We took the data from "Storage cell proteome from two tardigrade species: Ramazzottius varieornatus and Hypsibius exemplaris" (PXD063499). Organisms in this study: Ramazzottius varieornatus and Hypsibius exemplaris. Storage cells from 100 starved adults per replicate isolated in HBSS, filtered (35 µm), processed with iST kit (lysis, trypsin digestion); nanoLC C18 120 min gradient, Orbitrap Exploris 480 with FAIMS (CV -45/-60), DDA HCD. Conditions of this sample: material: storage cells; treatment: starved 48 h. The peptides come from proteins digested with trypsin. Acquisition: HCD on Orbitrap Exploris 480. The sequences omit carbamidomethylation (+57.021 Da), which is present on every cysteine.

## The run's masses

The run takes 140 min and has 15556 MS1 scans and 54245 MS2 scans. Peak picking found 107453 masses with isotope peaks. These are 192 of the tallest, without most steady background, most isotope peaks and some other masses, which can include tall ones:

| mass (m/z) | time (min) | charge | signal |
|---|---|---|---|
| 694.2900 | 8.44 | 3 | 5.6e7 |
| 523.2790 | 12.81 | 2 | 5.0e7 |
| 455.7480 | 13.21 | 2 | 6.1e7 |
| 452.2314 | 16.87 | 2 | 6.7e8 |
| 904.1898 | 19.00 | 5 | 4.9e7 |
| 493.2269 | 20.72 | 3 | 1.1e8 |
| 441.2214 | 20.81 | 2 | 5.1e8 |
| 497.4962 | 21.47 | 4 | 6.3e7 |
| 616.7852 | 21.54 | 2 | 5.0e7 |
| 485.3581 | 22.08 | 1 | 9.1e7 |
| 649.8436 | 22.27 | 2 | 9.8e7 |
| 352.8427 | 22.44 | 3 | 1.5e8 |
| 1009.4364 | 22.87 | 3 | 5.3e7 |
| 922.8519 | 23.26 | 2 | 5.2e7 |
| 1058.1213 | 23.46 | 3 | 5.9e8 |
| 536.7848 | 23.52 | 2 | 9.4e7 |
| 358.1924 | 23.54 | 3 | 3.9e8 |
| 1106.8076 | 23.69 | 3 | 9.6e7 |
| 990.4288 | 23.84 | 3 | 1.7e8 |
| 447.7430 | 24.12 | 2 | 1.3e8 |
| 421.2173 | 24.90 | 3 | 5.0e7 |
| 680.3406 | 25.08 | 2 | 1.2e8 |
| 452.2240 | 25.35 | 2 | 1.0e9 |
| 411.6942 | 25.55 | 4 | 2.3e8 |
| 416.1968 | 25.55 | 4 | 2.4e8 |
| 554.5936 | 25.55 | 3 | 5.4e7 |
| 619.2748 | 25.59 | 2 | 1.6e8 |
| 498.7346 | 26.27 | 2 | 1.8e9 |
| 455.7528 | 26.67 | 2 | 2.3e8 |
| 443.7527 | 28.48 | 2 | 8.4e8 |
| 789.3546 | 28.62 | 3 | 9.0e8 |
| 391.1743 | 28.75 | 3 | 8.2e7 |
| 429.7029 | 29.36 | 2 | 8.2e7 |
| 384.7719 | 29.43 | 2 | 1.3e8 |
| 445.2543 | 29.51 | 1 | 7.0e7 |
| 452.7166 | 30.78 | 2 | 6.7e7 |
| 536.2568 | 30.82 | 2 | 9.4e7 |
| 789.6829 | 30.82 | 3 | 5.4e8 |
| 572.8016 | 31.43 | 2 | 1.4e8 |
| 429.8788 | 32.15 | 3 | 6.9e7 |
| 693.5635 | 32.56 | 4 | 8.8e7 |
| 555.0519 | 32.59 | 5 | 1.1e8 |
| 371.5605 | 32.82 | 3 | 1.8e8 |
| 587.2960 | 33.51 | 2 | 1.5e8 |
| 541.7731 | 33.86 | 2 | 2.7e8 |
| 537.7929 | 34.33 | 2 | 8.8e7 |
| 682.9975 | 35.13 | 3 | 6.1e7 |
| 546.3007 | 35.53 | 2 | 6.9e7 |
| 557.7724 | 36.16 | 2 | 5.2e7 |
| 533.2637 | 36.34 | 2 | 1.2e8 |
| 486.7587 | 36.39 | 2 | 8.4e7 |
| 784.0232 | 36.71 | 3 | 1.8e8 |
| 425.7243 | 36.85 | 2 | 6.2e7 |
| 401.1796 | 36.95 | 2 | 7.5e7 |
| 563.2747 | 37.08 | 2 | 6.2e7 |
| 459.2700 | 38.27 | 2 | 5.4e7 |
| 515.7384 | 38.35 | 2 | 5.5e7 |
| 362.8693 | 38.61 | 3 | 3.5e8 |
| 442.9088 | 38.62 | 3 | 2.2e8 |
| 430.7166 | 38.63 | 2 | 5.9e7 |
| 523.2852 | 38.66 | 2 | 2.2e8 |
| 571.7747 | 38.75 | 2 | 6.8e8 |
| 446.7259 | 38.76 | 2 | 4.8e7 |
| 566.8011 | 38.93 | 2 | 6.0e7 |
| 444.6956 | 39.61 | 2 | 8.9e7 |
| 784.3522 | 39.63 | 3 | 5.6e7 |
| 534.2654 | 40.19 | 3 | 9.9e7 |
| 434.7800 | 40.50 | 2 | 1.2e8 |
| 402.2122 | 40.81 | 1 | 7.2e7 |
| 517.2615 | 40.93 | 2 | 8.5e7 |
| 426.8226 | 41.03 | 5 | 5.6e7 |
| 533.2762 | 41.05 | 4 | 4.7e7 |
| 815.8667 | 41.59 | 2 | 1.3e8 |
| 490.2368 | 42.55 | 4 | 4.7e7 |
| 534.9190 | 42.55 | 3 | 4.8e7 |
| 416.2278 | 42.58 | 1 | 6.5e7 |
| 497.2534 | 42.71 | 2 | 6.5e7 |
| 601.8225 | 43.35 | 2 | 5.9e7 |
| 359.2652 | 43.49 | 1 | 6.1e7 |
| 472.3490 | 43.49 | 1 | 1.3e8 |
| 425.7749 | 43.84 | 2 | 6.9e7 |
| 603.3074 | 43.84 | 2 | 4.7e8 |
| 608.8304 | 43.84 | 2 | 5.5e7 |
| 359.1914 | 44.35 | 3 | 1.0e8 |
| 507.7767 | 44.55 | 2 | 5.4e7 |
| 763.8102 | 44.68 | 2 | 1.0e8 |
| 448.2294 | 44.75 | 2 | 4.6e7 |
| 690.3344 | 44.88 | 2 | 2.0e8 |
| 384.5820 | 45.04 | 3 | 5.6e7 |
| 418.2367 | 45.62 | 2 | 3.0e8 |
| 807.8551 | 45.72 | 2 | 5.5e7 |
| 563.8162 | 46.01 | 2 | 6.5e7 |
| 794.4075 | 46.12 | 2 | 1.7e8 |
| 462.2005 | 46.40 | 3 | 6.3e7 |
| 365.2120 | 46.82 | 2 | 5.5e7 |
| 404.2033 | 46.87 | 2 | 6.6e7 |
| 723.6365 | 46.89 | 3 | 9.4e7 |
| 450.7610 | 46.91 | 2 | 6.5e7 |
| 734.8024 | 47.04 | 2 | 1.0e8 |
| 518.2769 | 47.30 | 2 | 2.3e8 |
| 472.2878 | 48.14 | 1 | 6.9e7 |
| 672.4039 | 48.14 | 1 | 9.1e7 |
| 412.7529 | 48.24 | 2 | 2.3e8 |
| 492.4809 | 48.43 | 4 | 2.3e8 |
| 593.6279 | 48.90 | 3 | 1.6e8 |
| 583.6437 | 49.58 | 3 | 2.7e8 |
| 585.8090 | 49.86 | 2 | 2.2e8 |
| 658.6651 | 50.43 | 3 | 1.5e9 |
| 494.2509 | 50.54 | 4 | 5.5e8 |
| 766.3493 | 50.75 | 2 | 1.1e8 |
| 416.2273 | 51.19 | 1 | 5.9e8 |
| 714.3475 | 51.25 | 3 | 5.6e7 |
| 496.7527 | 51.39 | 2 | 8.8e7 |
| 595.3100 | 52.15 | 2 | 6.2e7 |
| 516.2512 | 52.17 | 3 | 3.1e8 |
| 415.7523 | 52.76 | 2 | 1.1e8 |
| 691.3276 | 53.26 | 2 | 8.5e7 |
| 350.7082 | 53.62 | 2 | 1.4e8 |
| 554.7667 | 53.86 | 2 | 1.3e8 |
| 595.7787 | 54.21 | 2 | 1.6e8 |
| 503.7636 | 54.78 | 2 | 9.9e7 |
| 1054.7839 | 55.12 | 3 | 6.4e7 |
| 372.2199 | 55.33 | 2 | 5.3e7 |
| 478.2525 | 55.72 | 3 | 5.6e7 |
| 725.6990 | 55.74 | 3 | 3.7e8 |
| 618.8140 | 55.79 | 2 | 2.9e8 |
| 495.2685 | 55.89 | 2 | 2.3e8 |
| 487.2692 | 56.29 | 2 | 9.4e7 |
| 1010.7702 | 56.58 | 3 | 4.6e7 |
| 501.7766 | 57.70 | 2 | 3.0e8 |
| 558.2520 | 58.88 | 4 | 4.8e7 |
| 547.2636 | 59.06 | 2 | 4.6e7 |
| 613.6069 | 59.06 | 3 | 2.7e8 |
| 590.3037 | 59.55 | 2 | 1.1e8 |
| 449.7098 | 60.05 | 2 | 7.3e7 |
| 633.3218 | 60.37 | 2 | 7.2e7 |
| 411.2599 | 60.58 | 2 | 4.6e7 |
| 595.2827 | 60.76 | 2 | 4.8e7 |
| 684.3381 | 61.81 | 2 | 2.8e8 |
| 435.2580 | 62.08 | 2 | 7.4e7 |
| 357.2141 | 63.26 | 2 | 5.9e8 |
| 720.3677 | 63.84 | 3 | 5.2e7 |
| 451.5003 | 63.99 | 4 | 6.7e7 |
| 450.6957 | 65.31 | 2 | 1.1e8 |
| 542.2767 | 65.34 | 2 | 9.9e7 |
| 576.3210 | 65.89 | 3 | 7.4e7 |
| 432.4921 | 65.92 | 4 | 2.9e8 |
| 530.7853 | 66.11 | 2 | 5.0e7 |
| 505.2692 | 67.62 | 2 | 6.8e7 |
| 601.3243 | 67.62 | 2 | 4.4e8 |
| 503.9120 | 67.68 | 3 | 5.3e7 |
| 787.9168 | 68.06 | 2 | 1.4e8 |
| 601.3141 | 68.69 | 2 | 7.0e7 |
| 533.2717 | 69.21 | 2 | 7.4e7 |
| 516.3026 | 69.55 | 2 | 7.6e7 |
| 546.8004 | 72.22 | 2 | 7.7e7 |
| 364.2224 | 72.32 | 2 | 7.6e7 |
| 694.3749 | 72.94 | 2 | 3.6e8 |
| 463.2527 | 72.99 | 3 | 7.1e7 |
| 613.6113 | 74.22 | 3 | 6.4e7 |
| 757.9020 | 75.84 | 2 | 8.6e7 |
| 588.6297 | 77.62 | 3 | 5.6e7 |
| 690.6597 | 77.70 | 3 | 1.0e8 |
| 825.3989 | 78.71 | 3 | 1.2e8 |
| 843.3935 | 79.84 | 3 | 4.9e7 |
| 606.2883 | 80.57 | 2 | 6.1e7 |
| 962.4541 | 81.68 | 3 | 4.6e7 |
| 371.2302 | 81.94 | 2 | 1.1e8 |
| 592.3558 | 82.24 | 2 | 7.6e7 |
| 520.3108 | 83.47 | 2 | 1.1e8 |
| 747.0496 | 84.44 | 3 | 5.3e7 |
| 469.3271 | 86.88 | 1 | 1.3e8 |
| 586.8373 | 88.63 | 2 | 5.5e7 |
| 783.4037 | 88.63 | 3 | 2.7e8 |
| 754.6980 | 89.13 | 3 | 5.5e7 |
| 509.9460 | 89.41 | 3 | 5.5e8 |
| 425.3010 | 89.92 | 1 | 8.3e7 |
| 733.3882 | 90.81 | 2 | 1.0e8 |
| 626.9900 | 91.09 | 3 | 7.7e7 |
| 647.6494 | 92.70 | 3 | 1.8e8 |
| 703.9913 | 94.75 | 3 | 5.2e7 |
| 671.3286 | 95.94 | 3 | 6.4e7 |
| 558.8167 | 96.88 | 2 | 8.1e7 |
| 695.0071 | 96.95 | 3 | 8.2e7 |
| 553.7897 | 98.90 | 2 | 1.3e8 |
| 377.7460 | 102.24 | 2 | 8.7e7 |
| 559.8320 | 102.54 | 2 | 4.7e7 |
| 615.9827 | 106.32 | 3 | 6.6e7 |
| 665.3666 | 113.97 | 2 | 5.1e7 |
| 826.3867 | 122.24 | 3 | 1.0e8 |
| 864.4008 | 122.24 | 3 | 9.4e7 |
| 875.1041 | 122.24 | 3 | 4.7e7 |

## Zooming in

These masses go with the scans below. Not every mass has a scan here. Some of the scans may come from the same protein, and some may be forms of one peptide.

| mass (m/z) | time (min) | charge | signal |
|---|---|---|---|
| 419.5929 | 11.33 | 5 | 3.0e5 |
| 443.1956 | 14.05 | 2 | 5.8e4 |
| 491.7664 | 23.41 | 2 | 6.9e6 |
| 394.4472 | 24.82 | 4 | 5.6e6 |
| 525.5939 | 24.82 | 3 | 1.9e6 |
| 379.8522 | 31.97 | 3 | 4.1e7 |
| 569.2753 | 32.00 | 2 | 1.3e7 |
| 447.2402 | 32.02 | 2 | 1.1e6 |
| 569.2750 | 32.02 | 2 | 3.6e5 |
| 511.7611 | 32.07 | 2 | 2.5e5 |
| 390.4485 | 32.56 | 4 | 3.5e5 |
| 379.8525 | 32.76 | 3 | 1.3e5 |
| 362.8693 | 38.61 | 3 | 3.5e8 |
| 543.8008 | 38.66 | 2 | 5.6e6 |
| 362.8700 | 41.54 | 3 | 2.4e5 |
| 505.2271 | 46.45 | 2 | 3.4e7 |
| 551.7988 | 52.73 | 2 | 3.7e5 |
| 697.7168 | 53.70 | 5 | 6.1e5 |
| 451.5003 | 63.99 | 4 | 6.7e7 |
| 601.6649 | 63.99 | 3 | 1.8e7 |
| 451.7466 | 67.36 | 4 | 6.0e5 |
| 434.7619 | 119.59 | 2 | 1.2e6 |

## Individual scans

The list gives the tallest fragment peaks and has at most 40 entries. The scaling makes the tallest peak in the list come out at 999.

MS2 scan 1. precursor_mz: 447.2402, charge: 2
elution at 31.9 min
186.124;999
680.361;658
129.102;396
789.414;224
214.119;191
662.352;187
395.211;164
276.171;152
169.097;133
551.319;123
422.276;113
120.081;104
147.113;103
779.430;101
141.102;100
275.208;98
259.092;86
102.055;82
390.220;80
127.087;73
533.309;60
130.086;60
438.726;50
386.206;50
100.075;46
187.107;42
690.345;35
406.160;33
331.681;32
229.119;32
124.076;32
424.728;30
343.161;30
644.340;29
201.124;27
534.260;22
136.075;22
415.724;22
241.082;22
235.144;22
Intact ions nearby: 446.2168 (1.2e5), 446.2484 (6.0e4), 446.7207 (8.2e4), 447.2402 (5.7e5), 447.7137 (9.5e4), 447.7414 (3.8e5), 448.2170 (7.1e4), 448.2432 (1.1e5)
Interpretation: NVEEFKK
Confidence: very strong, 99%
Source protein: Secretory-abundant heat soluble protein 2 (SAHS2, J7MAN2)
Annotation:
186.124;999 [a2]
680.361;658 [y5]
129.102;396 [y1-H2O]
789.414;224 [unknown]
214.119;191 [b2]
662.352;187 [y5-H2O]
395.211;164 [unknown]
276.171;152 [int. FK]
169.097;133 [unknown]
551.319;123 [y4]
422.276;113 [y3]
120.081;104 [immonium F]
147.113;103 [y1]
779.430;101 [y6]
141.102;100 [unknown]
275.208;98 [y2]
259.092;86 [int. EE]
102.055;82 [immonium E]
390.220;80 [y6++]
127.087;73 [unknown]
533.309;60 [y4-H2O]
130.086;60 [y1-NH3]
438.726;50 [p-NH3++]
386.206;50 [unknown]
100.075;46 [unknown]
187.107;42 [unknown]
690.345;35 [unknown]
406.160;33 [int. EEF]
331.681;32 [y5-H2O++]
229.119;32 [int. VE]
124.076;32 [unknown]
424.728;30 [unknown]
343.161;30 [b3]
644.340;29 [unknown]
201.124;27 [int. VE-CO]
534.260;22 [int. EEFK]
136.075;22 [unknown]
415.724;22 [unknown]
241.082;22 [int. EE-H2O]
235.144;22 [unknown]

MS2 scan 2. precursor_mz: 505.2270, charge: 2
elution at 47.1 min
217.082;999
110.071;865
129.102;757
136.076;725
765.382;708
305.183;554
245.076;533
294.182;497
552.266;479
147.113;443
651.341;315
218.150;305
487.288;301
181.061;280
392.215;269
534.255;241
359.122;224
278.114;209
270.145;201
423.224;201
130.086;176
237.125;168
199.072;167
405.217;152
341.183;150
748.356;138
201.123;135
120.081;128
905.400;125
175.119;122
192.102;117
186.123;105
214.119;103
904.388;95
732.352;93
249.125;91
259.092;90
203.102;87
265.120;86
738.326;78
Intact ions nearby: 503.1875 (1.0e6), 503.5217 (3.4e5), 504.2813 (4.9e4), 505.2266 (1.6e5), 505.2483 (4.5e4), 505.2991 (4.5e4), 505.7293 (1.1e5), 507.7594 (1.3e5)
Interpretation: DENVEEFK
Confidence: very strong, 99%
Source protein: Secretory-abundant heat soluble protein 2 (SAHS2, J7MAN2)
Annotation:
217.082;999 [a2]
110.071;865 [unknown]
129.102;757 [y1-H2O]
136.076;725 [unknown]
765.382;708 [y6]
305.183;554 [unknown]
245.076;533 [b2]
294.182;497 [y2]
552.266;479 [y4]
147.113;443 [y1]
651.341;315 [y5]
218.150;305 [unknown]
487.288;301 [unknown]
181.061;280 [unknown]
392.215;269 [unknown]
534.255;241 [y4-H2O]
359.122;224 [b3]
278.114;209 [unknown]
270.145;201 [unknown]
423.224;201 [y3]
130.086;176 [y1-NH3]
237.125;168 [unknown]
199.072;167 [unknown]
405.217;152 [y3-H2O]
341.183;150 [unknown]
748.356;138 [y6-NH3]
201.123;135 [unknown]
120.081;128 [immonium F]
905.400;125 [unknown]
175.119;122 [unknown]
192.102;117 [unknown]
186.123;105 [int. NV-CO]
214.119;103 [int. NV]
904.388;95 [unknown]
732.352;93 [unknown]
249.125;91 [unknown]
259.092;90 [int. EE]
203.102;87 [unknown]
265.120;86 [unknown]
738.326;78 [unknown]

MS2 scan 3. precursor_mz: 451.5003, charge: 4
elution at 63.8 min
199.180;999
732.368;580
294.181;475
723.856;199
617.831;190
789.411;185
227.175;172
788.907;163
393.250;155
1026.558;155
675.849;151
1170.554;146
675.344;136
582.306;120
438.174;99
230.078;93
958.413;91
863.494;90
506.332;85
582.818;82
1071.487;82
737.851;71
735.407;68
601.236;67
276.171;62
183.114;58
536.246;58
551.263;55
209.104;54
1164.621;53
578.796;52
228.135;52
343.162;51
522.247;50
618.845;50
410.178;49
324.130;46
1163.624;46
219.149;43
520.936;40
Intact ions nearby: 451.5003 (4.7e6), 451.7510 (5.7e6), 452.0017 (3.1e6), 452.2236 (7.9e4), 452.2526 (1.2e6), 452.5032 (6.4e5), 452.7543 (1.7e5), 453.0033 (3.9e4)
Interpretation: IIINDAHYKNDIVFK
Confidence: very strong, 99%
Source protein: Secretory-abundant heat soluble protein 2 (SAHS2, J7MAN2)
Annotation:
199.180;999 [a2]
732.368;580 [y12++]
294.181;475 [y2]
723.856;199 [y12-NH3++]
617.831;190 [y10++]
789.411;185 [y13++ isotope]
227.175;172 [b2]
788.907;163 [y13++]
393.250;155 [y3]
1026.558;155 [y8]
675.849;151 [y11++ isotope]
1170.554;146 [unknown]
675.344;136 [y11++]
582.306;120 [y9++]
438.174;99 [int. NDAH]
230.078;93 [int. ND]
958.413;91 [unknown]
863.494;90 [y7]
506.332;85 [y4]
582.818;82 [b10-H2O++]
1071.487;82 [unknown]
737.851;71 [unknown]
735.407;68 [y6]
601.236;67 [unknown]
276.171;62 [y2-H2O]
183.114;58 [unknown]
536.246;58 [unknown]
551.263;55 [unknown]
209.104;54 [int. AH]
1164.621;53 [b10-H2O]
578.796;52 [unknown]
228.135;52 [int. IN]
343.162;51 [int. IND]
522.247;50 [unknown]
618.845;50 [unknown]
410.178;49 [unknown]
324.130;46 [int. DAH]
1163.624;46 [y9]
219.149;43 [unknown]
520.936;40 [unknown]

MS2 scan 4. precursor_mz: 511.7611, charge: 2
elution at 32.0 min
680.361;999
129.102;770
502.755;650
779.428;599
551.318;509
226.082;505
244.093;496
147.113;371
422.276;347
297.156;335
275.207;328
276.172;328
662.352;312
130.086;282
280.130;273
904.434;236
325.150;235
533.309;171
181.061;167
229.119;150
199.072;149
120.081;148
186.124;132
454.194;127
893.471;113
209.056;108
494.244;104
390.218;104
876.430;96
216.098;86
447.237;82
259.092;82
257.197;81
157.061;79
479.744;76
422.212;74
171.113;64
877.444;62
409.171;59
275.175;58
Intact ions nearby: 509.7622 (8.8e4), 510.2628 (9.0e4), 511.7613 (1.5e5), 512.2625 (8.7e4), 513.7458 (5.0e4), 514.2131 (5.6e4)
Compared with scan 1, this peptide measures about 129.04 Da heavier. Shared peaks include that scan's y1, y2, y3, y4, y5, y6 and y6++.
Interpretation: ENVEEFKK
Confidence: very strong, 99%
Source protein: Secretory-abundant heat soluble protein 2 (SAHS2, J7MAN2)
Annotation:
680.361;999 [y5]
129.102;770 [y1-H2O]
502.755;650 [p-H2O++]
779.428;599 [y6]
551.318;509 [y4]
226.082;505 [b2-H2O]
244.093;496 [b2]
147.113;371 [y1]
422.276;347 [y3]
297.156;335 [unknown]
275.207;328 [y2]
276.172;328 [int. FK]
662.352;312 [y5-H2O]
130.086;282 [y1-NH3]
280.130;273 [unknown]
904.434;236 [unknown]
325.150;235 [b3-H2O]
533.309;171 [y4-H2O]
181.061;167 [unknown]
229.119;150 [int. VE]
199.072;149 [unknown]
120.081;148 [immonium F]
186.124;132 [unknown]
454.194;127 [b4-H2O]
893.471;113 [y7]
209.056;108 [unknown]
494.244;104 [unknown]
390.218;104 [y6++]
876.430;96 [unknown]
216.098;86 [a2]
447.237;82 [y7++]
259.092;82 [int. EE]
257.197;81 [y2-H2O]
157.061;79 [unknown]
479.744;76 [unknown]
422.212;74 [unknown]
171.113;64 [unknown]
877.444;62 [unknown]
409.171;59 [unknown]
275.175;58 [unknown]

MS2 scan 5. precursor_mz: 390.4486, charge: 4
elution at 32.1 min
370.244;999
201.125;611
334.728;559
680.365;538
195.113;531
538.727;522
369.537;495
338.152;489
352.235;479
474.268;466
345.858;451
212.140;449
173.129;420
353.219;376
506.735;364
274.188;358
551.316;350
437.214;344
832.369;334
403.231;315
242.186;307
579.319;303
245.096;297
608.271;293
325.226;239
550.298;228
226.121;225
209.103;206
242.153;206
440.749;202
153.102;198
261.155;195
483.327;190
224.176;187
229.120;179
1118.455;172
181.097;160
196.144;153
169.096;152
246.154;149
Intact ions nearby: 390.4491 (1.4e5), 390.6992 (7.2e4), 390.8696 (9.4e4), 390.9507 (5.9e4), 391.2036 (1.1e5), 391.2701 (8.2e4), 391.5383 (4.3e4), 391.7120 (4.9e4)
Interpretation: KLQLPM(+15.99)SHSEMNK
Confidence: strong, 95%
Source protein: Secretory-abundant heat soluble protein 2 (SAHS2, J7MAN2)
Annotation:
370.244;999 [b3]
201.125;611 [unknown]
334.728;559 [unknown]
680.365;538 [unknown]
195.113;531 [unknown]
538.727;522 [y9++]
369.537;495 [unknown]
338.152;489 [unknown]
352.235;479 [b3-H2O]
474.268;466 [unknown]
345.858;451 [unknown]
212.140;449 [unknown]
173.129;420 [unknown]
353.219;376 [b3-NH3]
506.735;364 [unknown]
274.188;358 [unknown]
551.316;350 [unknown]
437.214;344 [unknown]
832.369;334 [y7]
403.231;315 [unknown]
242.186;307 [b2]
579.319;303 [unknown]
245.096;297 [unknown]
608.271;293 [y5]
325.226;239 [unknown]
550.298;228 [unknown]
226.121;225 [unknown]
209.103;206 [unknown]
242.153;206 [unknown]
440.749;202 [unknown]
153.102;198 [unknown]
261.155;195 [y2]
483.327;190 [b4]
224.176;187 [b2-H2O]
229.120;179 [unknown]
1118.455;172 [unknown]
181.097;160 [unknown]
196.144;153 [unknown]
169.096;152 [unknown]
246.154;149 [unknown]

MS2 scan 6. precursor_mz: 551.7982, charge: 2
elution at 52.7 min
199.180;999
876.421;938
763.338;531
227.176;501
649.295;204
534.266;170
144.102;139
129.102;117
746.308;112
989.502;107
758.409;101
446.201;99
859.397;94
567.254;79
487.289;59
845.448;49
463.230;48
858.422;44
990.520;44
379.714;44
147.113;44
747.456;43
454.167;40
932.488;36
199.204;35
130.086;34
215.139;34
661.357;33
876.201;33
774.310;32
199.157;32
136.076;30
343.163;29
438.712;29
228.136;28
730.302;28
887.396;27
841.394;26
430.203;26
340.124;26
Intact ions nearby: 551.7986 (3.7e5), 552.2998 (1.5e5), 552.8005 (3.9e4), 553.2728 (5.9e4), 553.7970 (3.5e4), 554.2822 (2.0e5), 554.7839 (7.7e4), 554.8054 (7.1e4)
Compared with scan 3, this peptide measures about 700.39 Da lighter. Shared peaks include that scan's b2. Moved by the same mass, divided by the ion's charge: scan 3's y9 to 463.230 (y3 here), y13++ to 438.712 (y7++ here).
Interpretation: IIINDAH(+15.99)YK
Confidence: moderate, 75%
Runners-up: something unlisted (very weak, 25%)
Source protein: Secretory-abundant heat soluble protein 2 (SAHS2, J7MAN2), if the peptide is right
Annotation:
199.180;999 [a2]
876.421;938 [y7]
763.338;531 [y6]
227.176;501 [b2]
649.295;204 [y5]
534.266;170 [y4]
144.102;139 [unknown]
129.102;117 [y1-H2O]
746.308;112 [y6-NH3]
989.502;107 [y8]
758.409;101 [unknown]
446.201;99 [y3-NH3]
859.397;94 [y7-NH3]
567.254;79 [unknown]
487.289;59 [unknown]
845.448;49 [unknown]
463.230;48 [y3]
858.422;44 [y7-H2O]
990.520;44 [unknown]
379.714;44 [unknown]
147.113;44 [y1]
747.456;43 [unknown]
454.167;40 [int. NDAH(+15.99)]
932.488;36 [unknown]
199.204;35 [unknown]
130.086;34 [y1-NH3]
215.139;34 [unknown]
661.357;33 [unknown]
876.201;33 [unknown]
774.310;32 [unknown]
199.157;32 [unknown]
136.076;30 [immonium Y]
343.163;29 [int. IND]
438.712;29 [y7++]
228.136;28 [int. IN]
730.302;28 [unknown]
887.396;27 [unknown]
841.394;26 [unknown]
430.203;26 [y7-NH3++]
340.124;26 [int. DAH(+15.99)]

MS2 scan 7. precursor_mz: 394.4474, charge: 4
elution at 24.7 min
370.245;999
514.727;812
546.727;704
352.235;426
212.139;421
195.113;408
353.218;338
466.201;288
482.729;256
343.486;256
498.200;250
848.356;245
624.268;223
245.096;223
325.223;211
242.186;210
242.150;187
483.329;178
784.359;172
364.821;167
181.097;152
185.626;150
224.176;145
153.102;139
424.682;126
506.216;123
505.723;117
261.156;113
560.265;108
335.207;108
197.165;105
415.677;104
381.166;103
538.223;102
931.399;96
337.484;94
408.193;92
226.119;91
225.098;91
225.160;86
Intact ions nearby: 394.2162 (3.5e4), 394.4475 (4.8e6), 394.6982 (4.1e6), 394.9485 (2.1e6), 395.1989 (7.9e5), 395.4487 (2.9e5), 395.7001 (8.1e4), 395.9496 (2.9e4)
Relative to scan 5, this peptide measures about 16.00 Da heavier. Shared peaks include scan 5's b2, b3, b4 and y2. Shifted by that mass, divided by the ion's charge: scan 5's y5 to 624.268, y7 to 848.356, y9++ to 546.727.
Interpretation: KLQLPM(+15.99)SHSEM(+15.99)NK
Confidence: very strong, 99%
Source protein: Secretory-abundant heat soluble protein 2 (SAHS2, J7MAN2)
Annotation:
370.245;999 [b3]
514.727;812 [y9-CH4SO++]
546.727;704 [y9++]
352.235;426 [b3-H2O]
212.139;421 [unknown]
195.113;408 [unknown]
353.218;338 [b3-NH3]
466.201;288 [y8-CH4SO++]
482.729;256 [unknown]
343.486;256 [unknown]
498.200;250 [y8++]
848.356;245 [y7]
624.268;223 [y5]
245.096;223 [int. PM(+15.99)]
325.223;211 [unknown]
242.186;210 [b2]
242.150;187 [int. LQ]
483.329;178 [b4]
784.359;172 [y7-CH4SO]
364.821;167 [y9+++]
181.097;152 [unknown]
185.626;150 [b3++]
224.176;145 [b2-H2O]
153.102;139 [unknown]
424.682;126 [y7++]
506.216;123 [unknown]
505.723;117 [unknown]
261.156;113 [y2]
560.265;108 [y5-CH4SO]
335.207;108 [unknown]
197.165;105 [unknown]
415.677;104 [y7-H2O++]
381.166;103 [y6++]
538.223;102 [unknown]
931.399;96 [y8-CH4SO]
337.484;94 [unknown]
408.193;92 [y3]
226.119;91 [unknown]
225.098;91 [int. SH]
225.160;86 [b2-NH3]

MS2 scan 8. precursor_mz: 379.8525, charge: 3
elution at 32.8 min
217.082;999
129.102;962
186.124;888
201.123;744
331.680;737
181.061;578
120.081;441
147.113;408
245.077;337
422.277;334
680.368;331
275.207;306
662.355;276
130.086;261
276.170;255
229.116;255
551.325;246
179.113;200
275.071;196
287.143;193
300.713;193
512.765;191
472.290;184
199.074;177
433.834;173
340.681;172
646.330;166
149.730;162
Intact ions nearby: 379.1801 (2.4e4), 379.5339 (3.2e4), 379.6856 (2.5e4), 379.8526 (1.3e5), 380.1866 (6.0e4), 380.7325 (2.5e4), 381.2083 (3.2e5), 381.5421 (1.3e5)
Against scan 4, the neutral mass is about 115.03 Da heavier. Shared peaks include that scan's y1, y2, y3, y4 and y5.
Interpretation: DENVEEFKK
Confidence: very strong, 99%
Source protein: Secretory-abundant heat soluble protein 2 (SAHS2, J7MAN2)
Annotation:
217.082;999 [a2]
129.102;962 [y1-H2O]
186.124;888 [unknown]
201.123;744 [int. VE-CO]
331.680;737 [y5-H2O++]
181.061;578 [unknown]
120.081;441 [immonium F]
147.113;408 [y1]
245.077;337 [b2]
422.277;334 [y3]
680.368;331 [y5]
275.207;306 [y2]
662.355;276 [y5-H2O]
130.086;261 [y1-NH3]
276.170;255 [int. FK]
229.116;255 [int. VE]
551.325;246 [y4]
179.113;200 [unknown]
275.071;196 [unknown]
287.143;193 [unknown]
300.713;193 [unknown]
512.765;191 [unknown]
472.290;184 [unknown]
199.074;177 [unknown]
433.834;173 [unknown]
340.681;172 [y5++]
646.330;166 [unknown]
149.730;162 [unknown]

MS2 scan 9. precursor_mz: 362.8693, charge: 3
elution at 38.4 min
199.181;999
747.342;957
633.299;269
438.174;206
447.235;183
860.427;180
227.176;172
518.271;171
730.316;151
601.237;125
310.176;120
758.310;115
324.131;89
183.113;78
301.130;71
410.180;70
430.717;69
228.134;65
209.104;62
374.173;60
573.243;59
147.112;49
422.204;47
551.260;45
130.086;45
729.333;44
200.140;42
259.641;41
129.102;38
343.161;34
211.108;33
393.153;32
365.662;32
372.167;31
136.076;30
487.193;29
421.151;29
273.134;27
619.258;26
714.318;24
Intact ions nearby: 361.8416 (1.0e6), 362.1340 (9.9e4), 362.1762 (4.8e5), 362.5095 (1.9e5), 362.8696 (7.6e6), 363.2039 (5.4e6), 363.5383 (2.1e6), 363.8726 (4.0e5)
Relative to scan 3, this peptide measures about 716.39 Da lighter. The peaks in common include that scan's b2. Shifted by that mass, divided by the ion's charge: that scan's y7 to 147.112 (y1 here), y8 to 310.176 (y2 here), y9 to 447.235 (y3 here), y10++ to 259.641 (y4++ here), y12++ to 374.173 (y6++ here).
Interpretation: IIINDAHYK
Confidence: very strong, 99%
Source protein: Secretory-abundant heat soluble protein 2 (SAHS2, J7MAN2)
Annotation:
199.181;999 [a2]
747.342;957 [y6]
633.299;269 [y5]
438.174;206 [int. NDAH]
447.235;183 [y3]
860.427;180 [y7]
227.176;172 [b2]
518.271;171 [y4]
730.316;151 [y6-NH3]
601.237;125 [unknown]
310.176;120 [y2]
758.310;115 [unknown]
324.131;89 [int. DAH]
183.113;78 [unknown]
301.130;71 [int. HY]
410.180;70 [unknown]
430.717;69 [y7++]
228.134;65 [int. IN]
209.104;62 [int. AH]
374.173;60 [y6++]
573.243;59 [unknown]
147.112;49 [y1]
422.204;47 [y7-NH3++]
551.260;45 [unknown]
130.086;45 [y1-NH3]
729.333;44 [y6-H2O]
200.140;42 [int. IN-CO]
259.641;41 [y4++]
129.102;38 [y1-H2O]
343.161;34 [int. IND]
211.108;33 [unknown]
393.153;32 [unknown]
365.662;32 [y6-NH3++]
372.167;31 [int. AHY]
136.076;30 [immonium Y]
487.193;29 [int. DAHY]
421.151;29 [unknown]
273.134;27 [int. HY-CO]
619.258;26 [unknown]
714.318;24 [unknown]

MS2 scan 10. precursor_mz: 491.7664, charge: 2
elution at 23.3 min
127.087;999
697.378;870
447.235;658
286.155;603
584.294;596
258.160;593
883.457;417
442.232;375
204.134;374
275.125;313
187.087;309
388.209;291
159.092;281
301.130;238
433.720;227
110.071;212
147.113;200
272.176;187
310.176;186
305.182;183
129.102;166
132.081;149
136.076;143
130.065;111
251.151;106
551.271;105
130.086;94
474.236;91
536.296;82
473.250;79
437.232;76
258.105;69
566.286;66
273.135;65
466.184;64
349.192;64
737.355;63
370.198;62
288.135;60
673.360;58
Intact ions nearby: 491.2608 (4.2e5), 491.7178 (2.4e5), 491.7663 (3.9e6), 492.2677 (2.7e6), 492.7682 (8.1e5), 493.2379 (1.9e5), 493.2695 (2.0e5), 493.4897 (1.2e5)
Interpretation: VWIHHYK
Confidence: very strong, 99%
Source protein: Secretory-abundant heat soluble protein 2 (SAHS2, J7MAN2)
Annotation:
127.087;999 [unknown]
697.378;870 [y5]
447.235;658 [y3]
286.155;603 [b2]
584.294;596 [y4]
258.160;593 [a2]
883.457;417 [y6]
442.232;375 [y6++]
204.134;374 [unknown]
275.125;313 [int. HH]
187.087;309 [unknown]
388.209;291 [int. IHH]
159.092;281 [immonium W]
301.130;238 [int. HY]
433.720;227 [y6-NH3++]
110.071;212 [immonium H]
147.113;200 [y1]
272.176;187 [unknown]
310.176;186 [y2]
305.182;183 [unknown]
129.102;166 [y1-H2O]
132.081;149 [unknown]
136.076;143 [immonium Y]
130.065;111 [unknown]
251.151;106 [int. IH]
551.271;105 [int. IHHY]
130.086;94 [y1-NH3]
474.236;91 [unknown]
536.296;82 [b4]
473.250;79 [unknown]
437.232;76 [int. WIH]
258.105;69 [unknown]
566.286;66 [y4-H2O]
273.135;65 [int. HY-CO]
466.184;64 [unknown]
349.192;64 [y5++]
737.355;63 [unknown]
370.198;62 [unknown]
288.135;60 [unknown]
673.360;58 [b5]

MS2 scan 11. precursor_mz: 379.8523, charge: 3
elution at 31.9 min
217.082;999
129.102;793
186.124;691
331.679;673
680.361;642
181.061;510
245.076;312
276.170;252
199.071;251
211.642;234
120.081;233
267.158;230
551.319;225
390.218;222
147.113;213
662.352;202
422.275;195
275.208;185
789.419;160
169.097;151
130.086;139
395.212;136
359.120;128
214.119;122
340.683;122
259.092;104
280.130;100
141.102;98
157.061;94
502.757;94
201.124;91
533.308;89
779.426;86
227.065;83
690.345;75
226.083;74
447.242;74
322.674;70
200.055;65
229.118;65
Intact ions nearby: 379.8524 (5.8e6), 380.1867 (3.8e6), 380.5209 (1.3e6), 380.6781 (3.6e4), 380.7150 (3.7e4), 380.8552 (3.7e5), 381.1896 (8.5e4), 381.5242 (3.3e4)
The same precursor as scan 8. Shared peaks include that scan's b2, y1, y2, y3, y4, y5 and y5++.
Interpretation: DENVEEFKK
Confidence: very strong, 99%
Source protein: Secretory-abundant heat soluble protein 2 (SAHS2, J7MAN2)
Annotation:
217.082;999 [a2]
129.102;793 [y1-H2O]
186.124;691 [int. NV-CO]
331.679;673 [y5-H2O++]
680.361;642 [y5]
181.061;510 [unknown]
245.076;312 [b2]
276.170;252 [int. FK]
199.071;251 [unknown]
211.642;234 [y3++]
120.081;233 [immonium F]
267.158;230 [y4-H2O++]
551.319;225 [y4]
390.218;222 [y6++]
147.113;213 [y1]
662.352;202 [y5-H2O]
422.275;195 [y3]
275.208;185 [y2]
789.419;160 [unknown]
169.097;151 [unknown]
130.086;139 [y1-NH3]
395.212;136 [unknown]
359.120;128 [b3]
214.119;122 [int. NV]
340.683;122 [y5++]
259.092;104 [int. EE]
280.130;100 [unknown]
141.102;98 [unknown]
157.061;94 [unknown]
502.757;94 [y8-H2O++]
201.124;91 [int. VE-CO]
533.308;89 [y4-H2O]
779.426;86 [y6]
227.065;83 [b2-H2O]
690.345;75 [unknown]
226.083;74 [unknown]
447.242;74 [y7++]
322.674;70 [unknown]
200.055;65 [unknown]
229.118;65 [int. VE]

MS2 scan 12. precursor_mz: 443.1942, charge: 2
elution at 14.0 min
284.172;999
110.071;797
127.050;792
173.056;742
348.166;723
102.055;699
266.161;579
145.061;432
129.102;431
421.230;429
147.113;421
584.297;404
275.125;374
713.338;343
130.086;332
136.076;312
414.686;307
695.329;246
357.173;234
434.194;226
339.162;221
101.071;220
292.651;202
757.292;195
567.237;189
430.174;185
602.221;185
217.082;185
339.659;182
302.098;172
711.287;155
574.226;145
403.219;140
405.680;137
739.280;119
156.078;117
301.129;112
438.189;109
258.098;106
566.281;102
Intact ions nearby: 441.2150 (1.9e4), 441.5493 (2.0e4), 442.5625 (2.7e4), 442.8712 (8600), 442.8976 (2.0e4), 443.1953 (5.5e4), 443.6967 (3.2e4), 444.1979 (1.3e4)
Interpretation: GDEYHHK
Confidence: strong, 95%
Source protein: Secretory-abundant heat soluble protein 2 (SAHS2, J7MAN2)
Annotation:
284.172;999 [y2]
110.071;797 [immonium H]
127.050;792 [unknown]
173.056;742 [b2]
348.166;723 [y5-H2O++]
102.055;699 [immonium E]
266.161;579 [y2-H2O]
145.061;432 [a2]
129.102;431 [y1-H2O]
421.230;429 [y3]
147.113;421 [y1]
584.297;404 [y4]
275.125;374 [int. HH]
713.338;343 [y5]
130.086;332 [y1-NH3]
136.076;312 [immonium Y]
414.686;307 [y6++]
695.329;246 [y5-H2O]
357.173;234 [y5++]
434.194;226 [p-H2O++]
339.162;221 [unknown]
101.071;220 [unknown]
292.651;202 [y4++]
757.292;195 [unknown]
567.237;189 [unknown]
430.174;185 [int. EYH]
602.221;185 [b5]
217.082;185 [unknown]
339.659;182 [unknown]
302.098;172 [b3]
711.287;155 [a6]
574.226;145 [a5]
403.219;140 [y3-H2O]
405.680;137 [y6-H2O++]
739.280;119 [b6]
156.078;117 [unknown]
301.129;112 [int. YH]
438.189;109 [int. YHH]
258.098;106 [unknown]
566.281;102 [y4-H2O]

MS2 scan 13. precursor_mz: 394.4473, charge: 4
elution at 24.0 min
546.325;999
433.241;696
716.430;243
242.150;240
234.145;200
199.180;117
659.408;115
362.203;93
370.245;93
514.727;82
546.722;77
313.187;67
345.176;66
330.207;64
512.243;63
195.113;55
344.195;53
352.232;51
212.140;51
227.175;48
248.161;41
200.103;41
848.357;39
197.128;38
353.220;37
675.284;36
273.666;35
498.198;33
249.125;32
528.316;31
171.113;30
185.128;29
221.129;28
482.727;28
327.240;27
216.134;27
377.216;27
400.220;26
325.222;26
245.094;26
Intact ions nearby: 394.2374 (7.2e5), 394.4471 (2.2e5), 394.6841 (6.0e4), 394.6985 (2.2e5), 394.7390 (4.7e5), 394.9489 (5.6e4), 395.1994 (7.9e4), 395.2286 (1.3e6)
The same precursor as scan 7. Shared peaks include scan 7's b3, y7, y8++ and y9++.
Interpretation: KLQLPM(+15.99)SHSEM(+15.99)NK
Confidence: strong, 90%
Source protein: Secretory-abundant heat soluble protein 2 (SAHS2, J7MAN2)
Annotation:
546.325;999 [unknown]
433.241;696 [unknown]
716.430;243 [unknown]
242.150;240 [unknown]
234.145;200 [unknown]
199.180;117 [unknown]
659.408;115 [unknown]
362.203;93 [unknown]
370.245;93 [b3]
514.727;82 [y9-CH4SO++]
546.722;77 [y9++]
313.187;67 [unknown]
345.176;66 [unknown]
330.207;64 [unknown]
512.243;63 [unknown]
195.113;55 [unknown]
344.195;53 [y3-CH4SO]
352.232;51 [b3-H2O]
212.140;51 [unknown]
227.175;48 [unknown]
248.161;41 [unknown]
200.103;41 [unknown]
848.357;39 [y7]
197.128;38 [unknown]
353.220;37 [b3-NH3]
675.284;36 [unknown]
273.666;35 [unknown]
498.198;33 [y8++]
249.125;32 [unknown]
528.316;31 [unknown]
171.113;30 [unknown]
185.128;29 [unknown]
221.129;28 [unknown]
482.727;28 [unknown]
327.240;27 [unknown]
216.134;27 [unknown]
377.216;27 [unknown]
400.220;26 [unknown]
325.222;26 [unknown]
245.094;26 [unknown]

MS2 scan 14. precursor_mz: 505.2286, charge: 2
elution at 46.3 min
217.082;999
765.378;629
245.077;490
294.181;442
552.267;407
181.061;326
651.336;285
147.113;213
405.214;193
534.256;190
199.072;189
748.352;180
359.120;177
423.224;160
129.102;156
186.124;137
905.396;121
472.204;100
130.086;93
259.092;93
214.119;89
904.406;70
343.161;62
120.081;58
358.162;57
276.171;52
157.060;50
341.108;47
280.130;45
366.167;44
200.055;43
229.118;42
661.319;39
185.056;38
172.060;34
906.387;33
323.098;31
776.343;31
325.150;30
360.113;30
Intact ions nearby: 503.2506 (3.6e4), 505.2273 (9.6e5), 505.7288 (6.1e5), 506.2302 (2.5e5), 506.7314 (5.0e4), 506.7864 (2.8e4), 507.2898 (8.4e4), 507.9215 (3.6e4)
Same precursor as scan 2. The peaks in common include scan 2's b2, b3, y1, y2, y3, y4, y5 and y6.
Interpretation: DENVEEFK
Confidence: very strong, 99%
Source protein: Secretory-abundant heat soluble protein 2 (SAHS2, J7MAN2)
Annotation:
217.082;999 [a2]
765.378;629 [y6]
245.077;490 [b2]
294.181;442 [y2]
552.267;407 [y4]
181.061;326 [unknown]
651.336;285 [y5]
147.113;213 [y1]
405.214;193 [y3-H2O]
534.256;190 [y4-H2O]
199.072;189 [unknown]
748.352;180 [y6-NH3]
359.120;177 [b3]
423.224;160 [y3]
129.102;156 [y1-H2O]
186.124;137 [int. NV-CO]
905.396;121 [unknown]
472.204;100 [int. ENVE]
130.086;93 [y1-NH3]
259.092;93 [int. EE]
214.119;89 [int. NV]
904.406;70 [unknown]
343.161;62 [int. ENV]
120.081;58 [immonium F]
358.162;57 [int. VEE]
276.171;52 [y2-H2O]
157.060;50 [unknown]
341.108;47 [b3-H2O]
280.130;45 [unknown]
366.167;44 [unknown]
200.055;43 [unknown]
229.118;42 [int. VE]
661.319;39 [unknown]
185.056;38 [unknown]
172.060;34 [unknown]
906.387;33 [unknown]
323.098;31 [unknown]
776.343;31 [unknown]
325.150;30 [int. ENV-H2O]
360.113;30 [unknown]

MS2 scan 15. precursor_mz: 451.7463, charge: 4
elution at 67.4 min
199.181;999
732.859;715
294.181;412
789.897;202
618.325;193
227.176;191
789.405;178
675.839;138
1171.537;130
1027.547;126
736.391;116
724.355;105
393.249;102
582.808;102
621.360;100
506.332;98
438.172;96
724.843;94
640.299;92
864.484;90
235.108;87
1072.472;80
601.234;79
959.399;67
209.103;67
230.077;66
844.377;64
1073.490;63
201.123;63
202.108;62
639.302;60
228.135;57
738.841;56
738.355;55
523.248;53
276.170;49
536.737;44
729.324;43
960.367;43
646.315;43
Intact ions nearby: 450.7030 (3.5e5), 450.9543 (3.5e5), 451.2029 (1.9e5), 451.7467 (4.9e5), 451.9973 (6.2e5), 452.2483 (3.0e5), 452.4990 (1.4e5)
Relative to scan 3, the neutral mass is about 0.98 Da heavier. Shared peaks include that scan's b2, y2, y3 and y4. Shifted by that mass, divided by the ion's charge: that scan's y6 to 736.391, y7 to 864.484, y8 to 1027.547, y9++ to 582.808, y10++ to 618.325.
Interpretation: IIINDAHYKN(+0.98)DIVFK
Confidence: very strong, 99%
Source protein: Secretory-abundant heat soluble protein 2 (SAHS2, J7MAN2)
Annotation:
199.181;999 [a2]
732.859;715 [y12++]
294.181;412 [y2]
789.897;202 [unknown]
618.325;193 [y10++]
227.176;191 [b2]
789.405;178 [y13++]
675.839;138 [y11++]
1171.537;130 [unknown]
1027.547;126 [y8]
736.391;116 [y6]
724.355;105 [y12-NH3++]
393.249;102 [y3]
582.808;102 [y9++]
621.360;100 [y5]
506.332;98 [y4]
438.172;96 [int. NDAH]
724.843;94 [unknown]
640.299;92 [unknown]
864.484;90 [y7]
235.108;87 [unknown]
1072.472;80 [unknown]
601.234;79 [unknown]
959.399;67 [unknown]
209.103;67 [int. AH]
230.077;66 [int. ND]
844.377;64 [unknown]
1073.490;63 [unknown]
201.123;63 [unknown]
202.108;62 [unknown]
639.302;60 [unknown]
228.135;57 [int. IN]
738.841;56 [unknown]
738.355;55 [unknown]
523.248;53 [unknown]
276.170;49 [y2-H2O]
536.737;44 [unknown]
729.324;43 [unknown]
960.367;43 [unknown]
646.315;43 [unknown]

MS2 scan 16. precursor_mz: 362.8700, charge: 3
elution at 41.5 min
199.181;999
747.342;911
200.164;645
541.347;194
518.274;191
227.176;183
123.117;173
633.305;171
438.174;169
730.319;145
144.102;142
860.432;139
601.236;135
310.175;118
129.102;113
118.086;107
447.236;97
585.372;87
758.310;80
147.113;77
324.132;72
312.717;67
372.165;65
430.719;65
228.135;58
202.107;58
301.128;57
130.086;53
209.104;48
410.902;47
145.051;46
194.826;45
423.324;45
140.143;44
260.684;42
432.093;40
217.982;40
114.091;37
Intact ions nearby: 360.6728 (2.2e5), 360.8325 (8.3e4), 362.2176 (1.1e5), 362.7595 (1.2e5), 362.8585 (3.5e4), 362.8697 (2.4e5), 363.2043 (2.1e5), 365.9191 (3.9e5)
Same precursor as scan 9, but 3 min later. The peaks in common include that scan's y1, y2, y3, y4, y5, y6, y7 and y7++.
Interpretation: IIINDAHYK
Confidence: very strong, 99%
Source protein: Secretory-abundant heat soluble protein 2 (SAHS2, J7MAN2)
Annotation:
199.181;999 [a2]
747.342;911 [y6]
200.164;645 [unknown]
541.347;194 [unknown]
518.274;191 [y4]
227.176;183 [b2]
123.117;173 [unknown]
633.305;171 [y5]
438.174;169 [int. NDAH]
730.319;145 [y6-NH3]
144.102;142 [unknown]
860.432;139 [y7]
601.236;135 [unknown]
310.175;118 [y2]
129.102;113 [y1-H2O]
118.086;107 [unknown]
447.236;97 [y3]
585.372;87 [unknown]
758.310;80 [unknown]
147.113;77 [y1]
324.132;72 [int. DAH]
312.717;67 [unknown]
372.165;65 [int. AHY]
430.719;65 [y7++]
228.135;58 [int. IN]
202.107;58 [unknown]
301.128;57 [int. HY]
130.086;53 [y1-NH3]
209.104;48 [int. AH]
410.902;47 [unknown]
145.051;46 [unknown]
194.826;45 [unknown]
423.324;45 [unknown]
140.143;44 [unknown]
260.684;42 [unknown]
432.093;40 [unknown]
217.982;40 [unknown]
114.091;37 [unknown]

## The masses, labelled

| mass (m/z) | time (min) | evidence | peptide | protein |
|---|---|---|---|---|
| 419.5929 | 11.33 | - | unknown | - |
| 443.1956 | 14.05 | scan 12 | GDEYHHK | SAHS2 |
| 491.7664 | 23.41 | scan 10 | VWIHHYK | SAHS2 |
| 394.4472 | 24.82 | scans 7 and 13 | KLQLPM(+15.99)SHSEM(+15.99)NK | SAHS2 |
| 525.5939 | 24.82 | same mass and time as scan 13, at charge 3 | KLQLPM(+15.99)SHSEM(+15.99)NK | SAHS2 |
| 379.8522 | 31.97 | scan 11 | DENVEEFKK | SAHS2 |
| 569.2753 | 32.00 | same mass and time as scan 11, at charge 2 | DENVEEFKK | SAHS2 |
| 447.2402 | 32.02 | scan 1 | NVEEFKK | SAHS2 |
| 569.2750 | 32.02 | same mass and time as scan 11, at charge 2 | DENVEEFKK | SAHS2 |
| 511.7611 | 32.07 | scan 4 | ENVEEFKK | SAHS2 |
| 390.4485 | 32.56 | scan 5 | KLQLPM(+15.99)SHSEMNK | SAHS2 |
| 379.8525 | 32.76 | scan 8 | DENVEEFKK | SAHS2 |
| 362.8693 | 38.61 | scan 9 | IIINDAHYK | SAHS2 |
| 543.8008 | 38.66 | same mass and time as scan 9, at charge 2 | IIINDAHYK | SAHS2 |
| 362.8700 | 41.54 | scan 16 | IIINDAHYK | SAHS2 |
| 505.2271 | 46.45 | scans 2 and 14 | DENVEEFK | SAHS2 |
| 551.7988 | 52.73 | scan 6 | IIINDAH(+15.99)YK (uncertain) | SAHS2, if the peptide is right |
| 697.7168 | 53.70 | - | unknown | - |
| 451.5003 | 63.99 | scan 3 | IIINDAHYKNDIVFK | SAHS2 |
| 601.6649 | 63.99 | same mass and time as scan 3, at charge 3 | IIINDAHYKNDIVFK | SAHS2 |
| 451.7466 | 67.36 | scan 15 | IIINDAHYKN(+0.98)DIVFK | SAHS2 |
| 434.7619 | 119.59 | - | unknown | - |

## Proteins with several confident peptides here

- Scans 1, 2, 3, 4, 5, 7, 8, 9, 10, 11, 12, 13, 14, 15 and 16: 9 peptides of Secretory-abundant heat soluble protein 2 (SAHS2, J7MAN2). These scans cover residues 47-68, 72-78 and 80-101 of its 174 residues. Scan 6 may belong here too.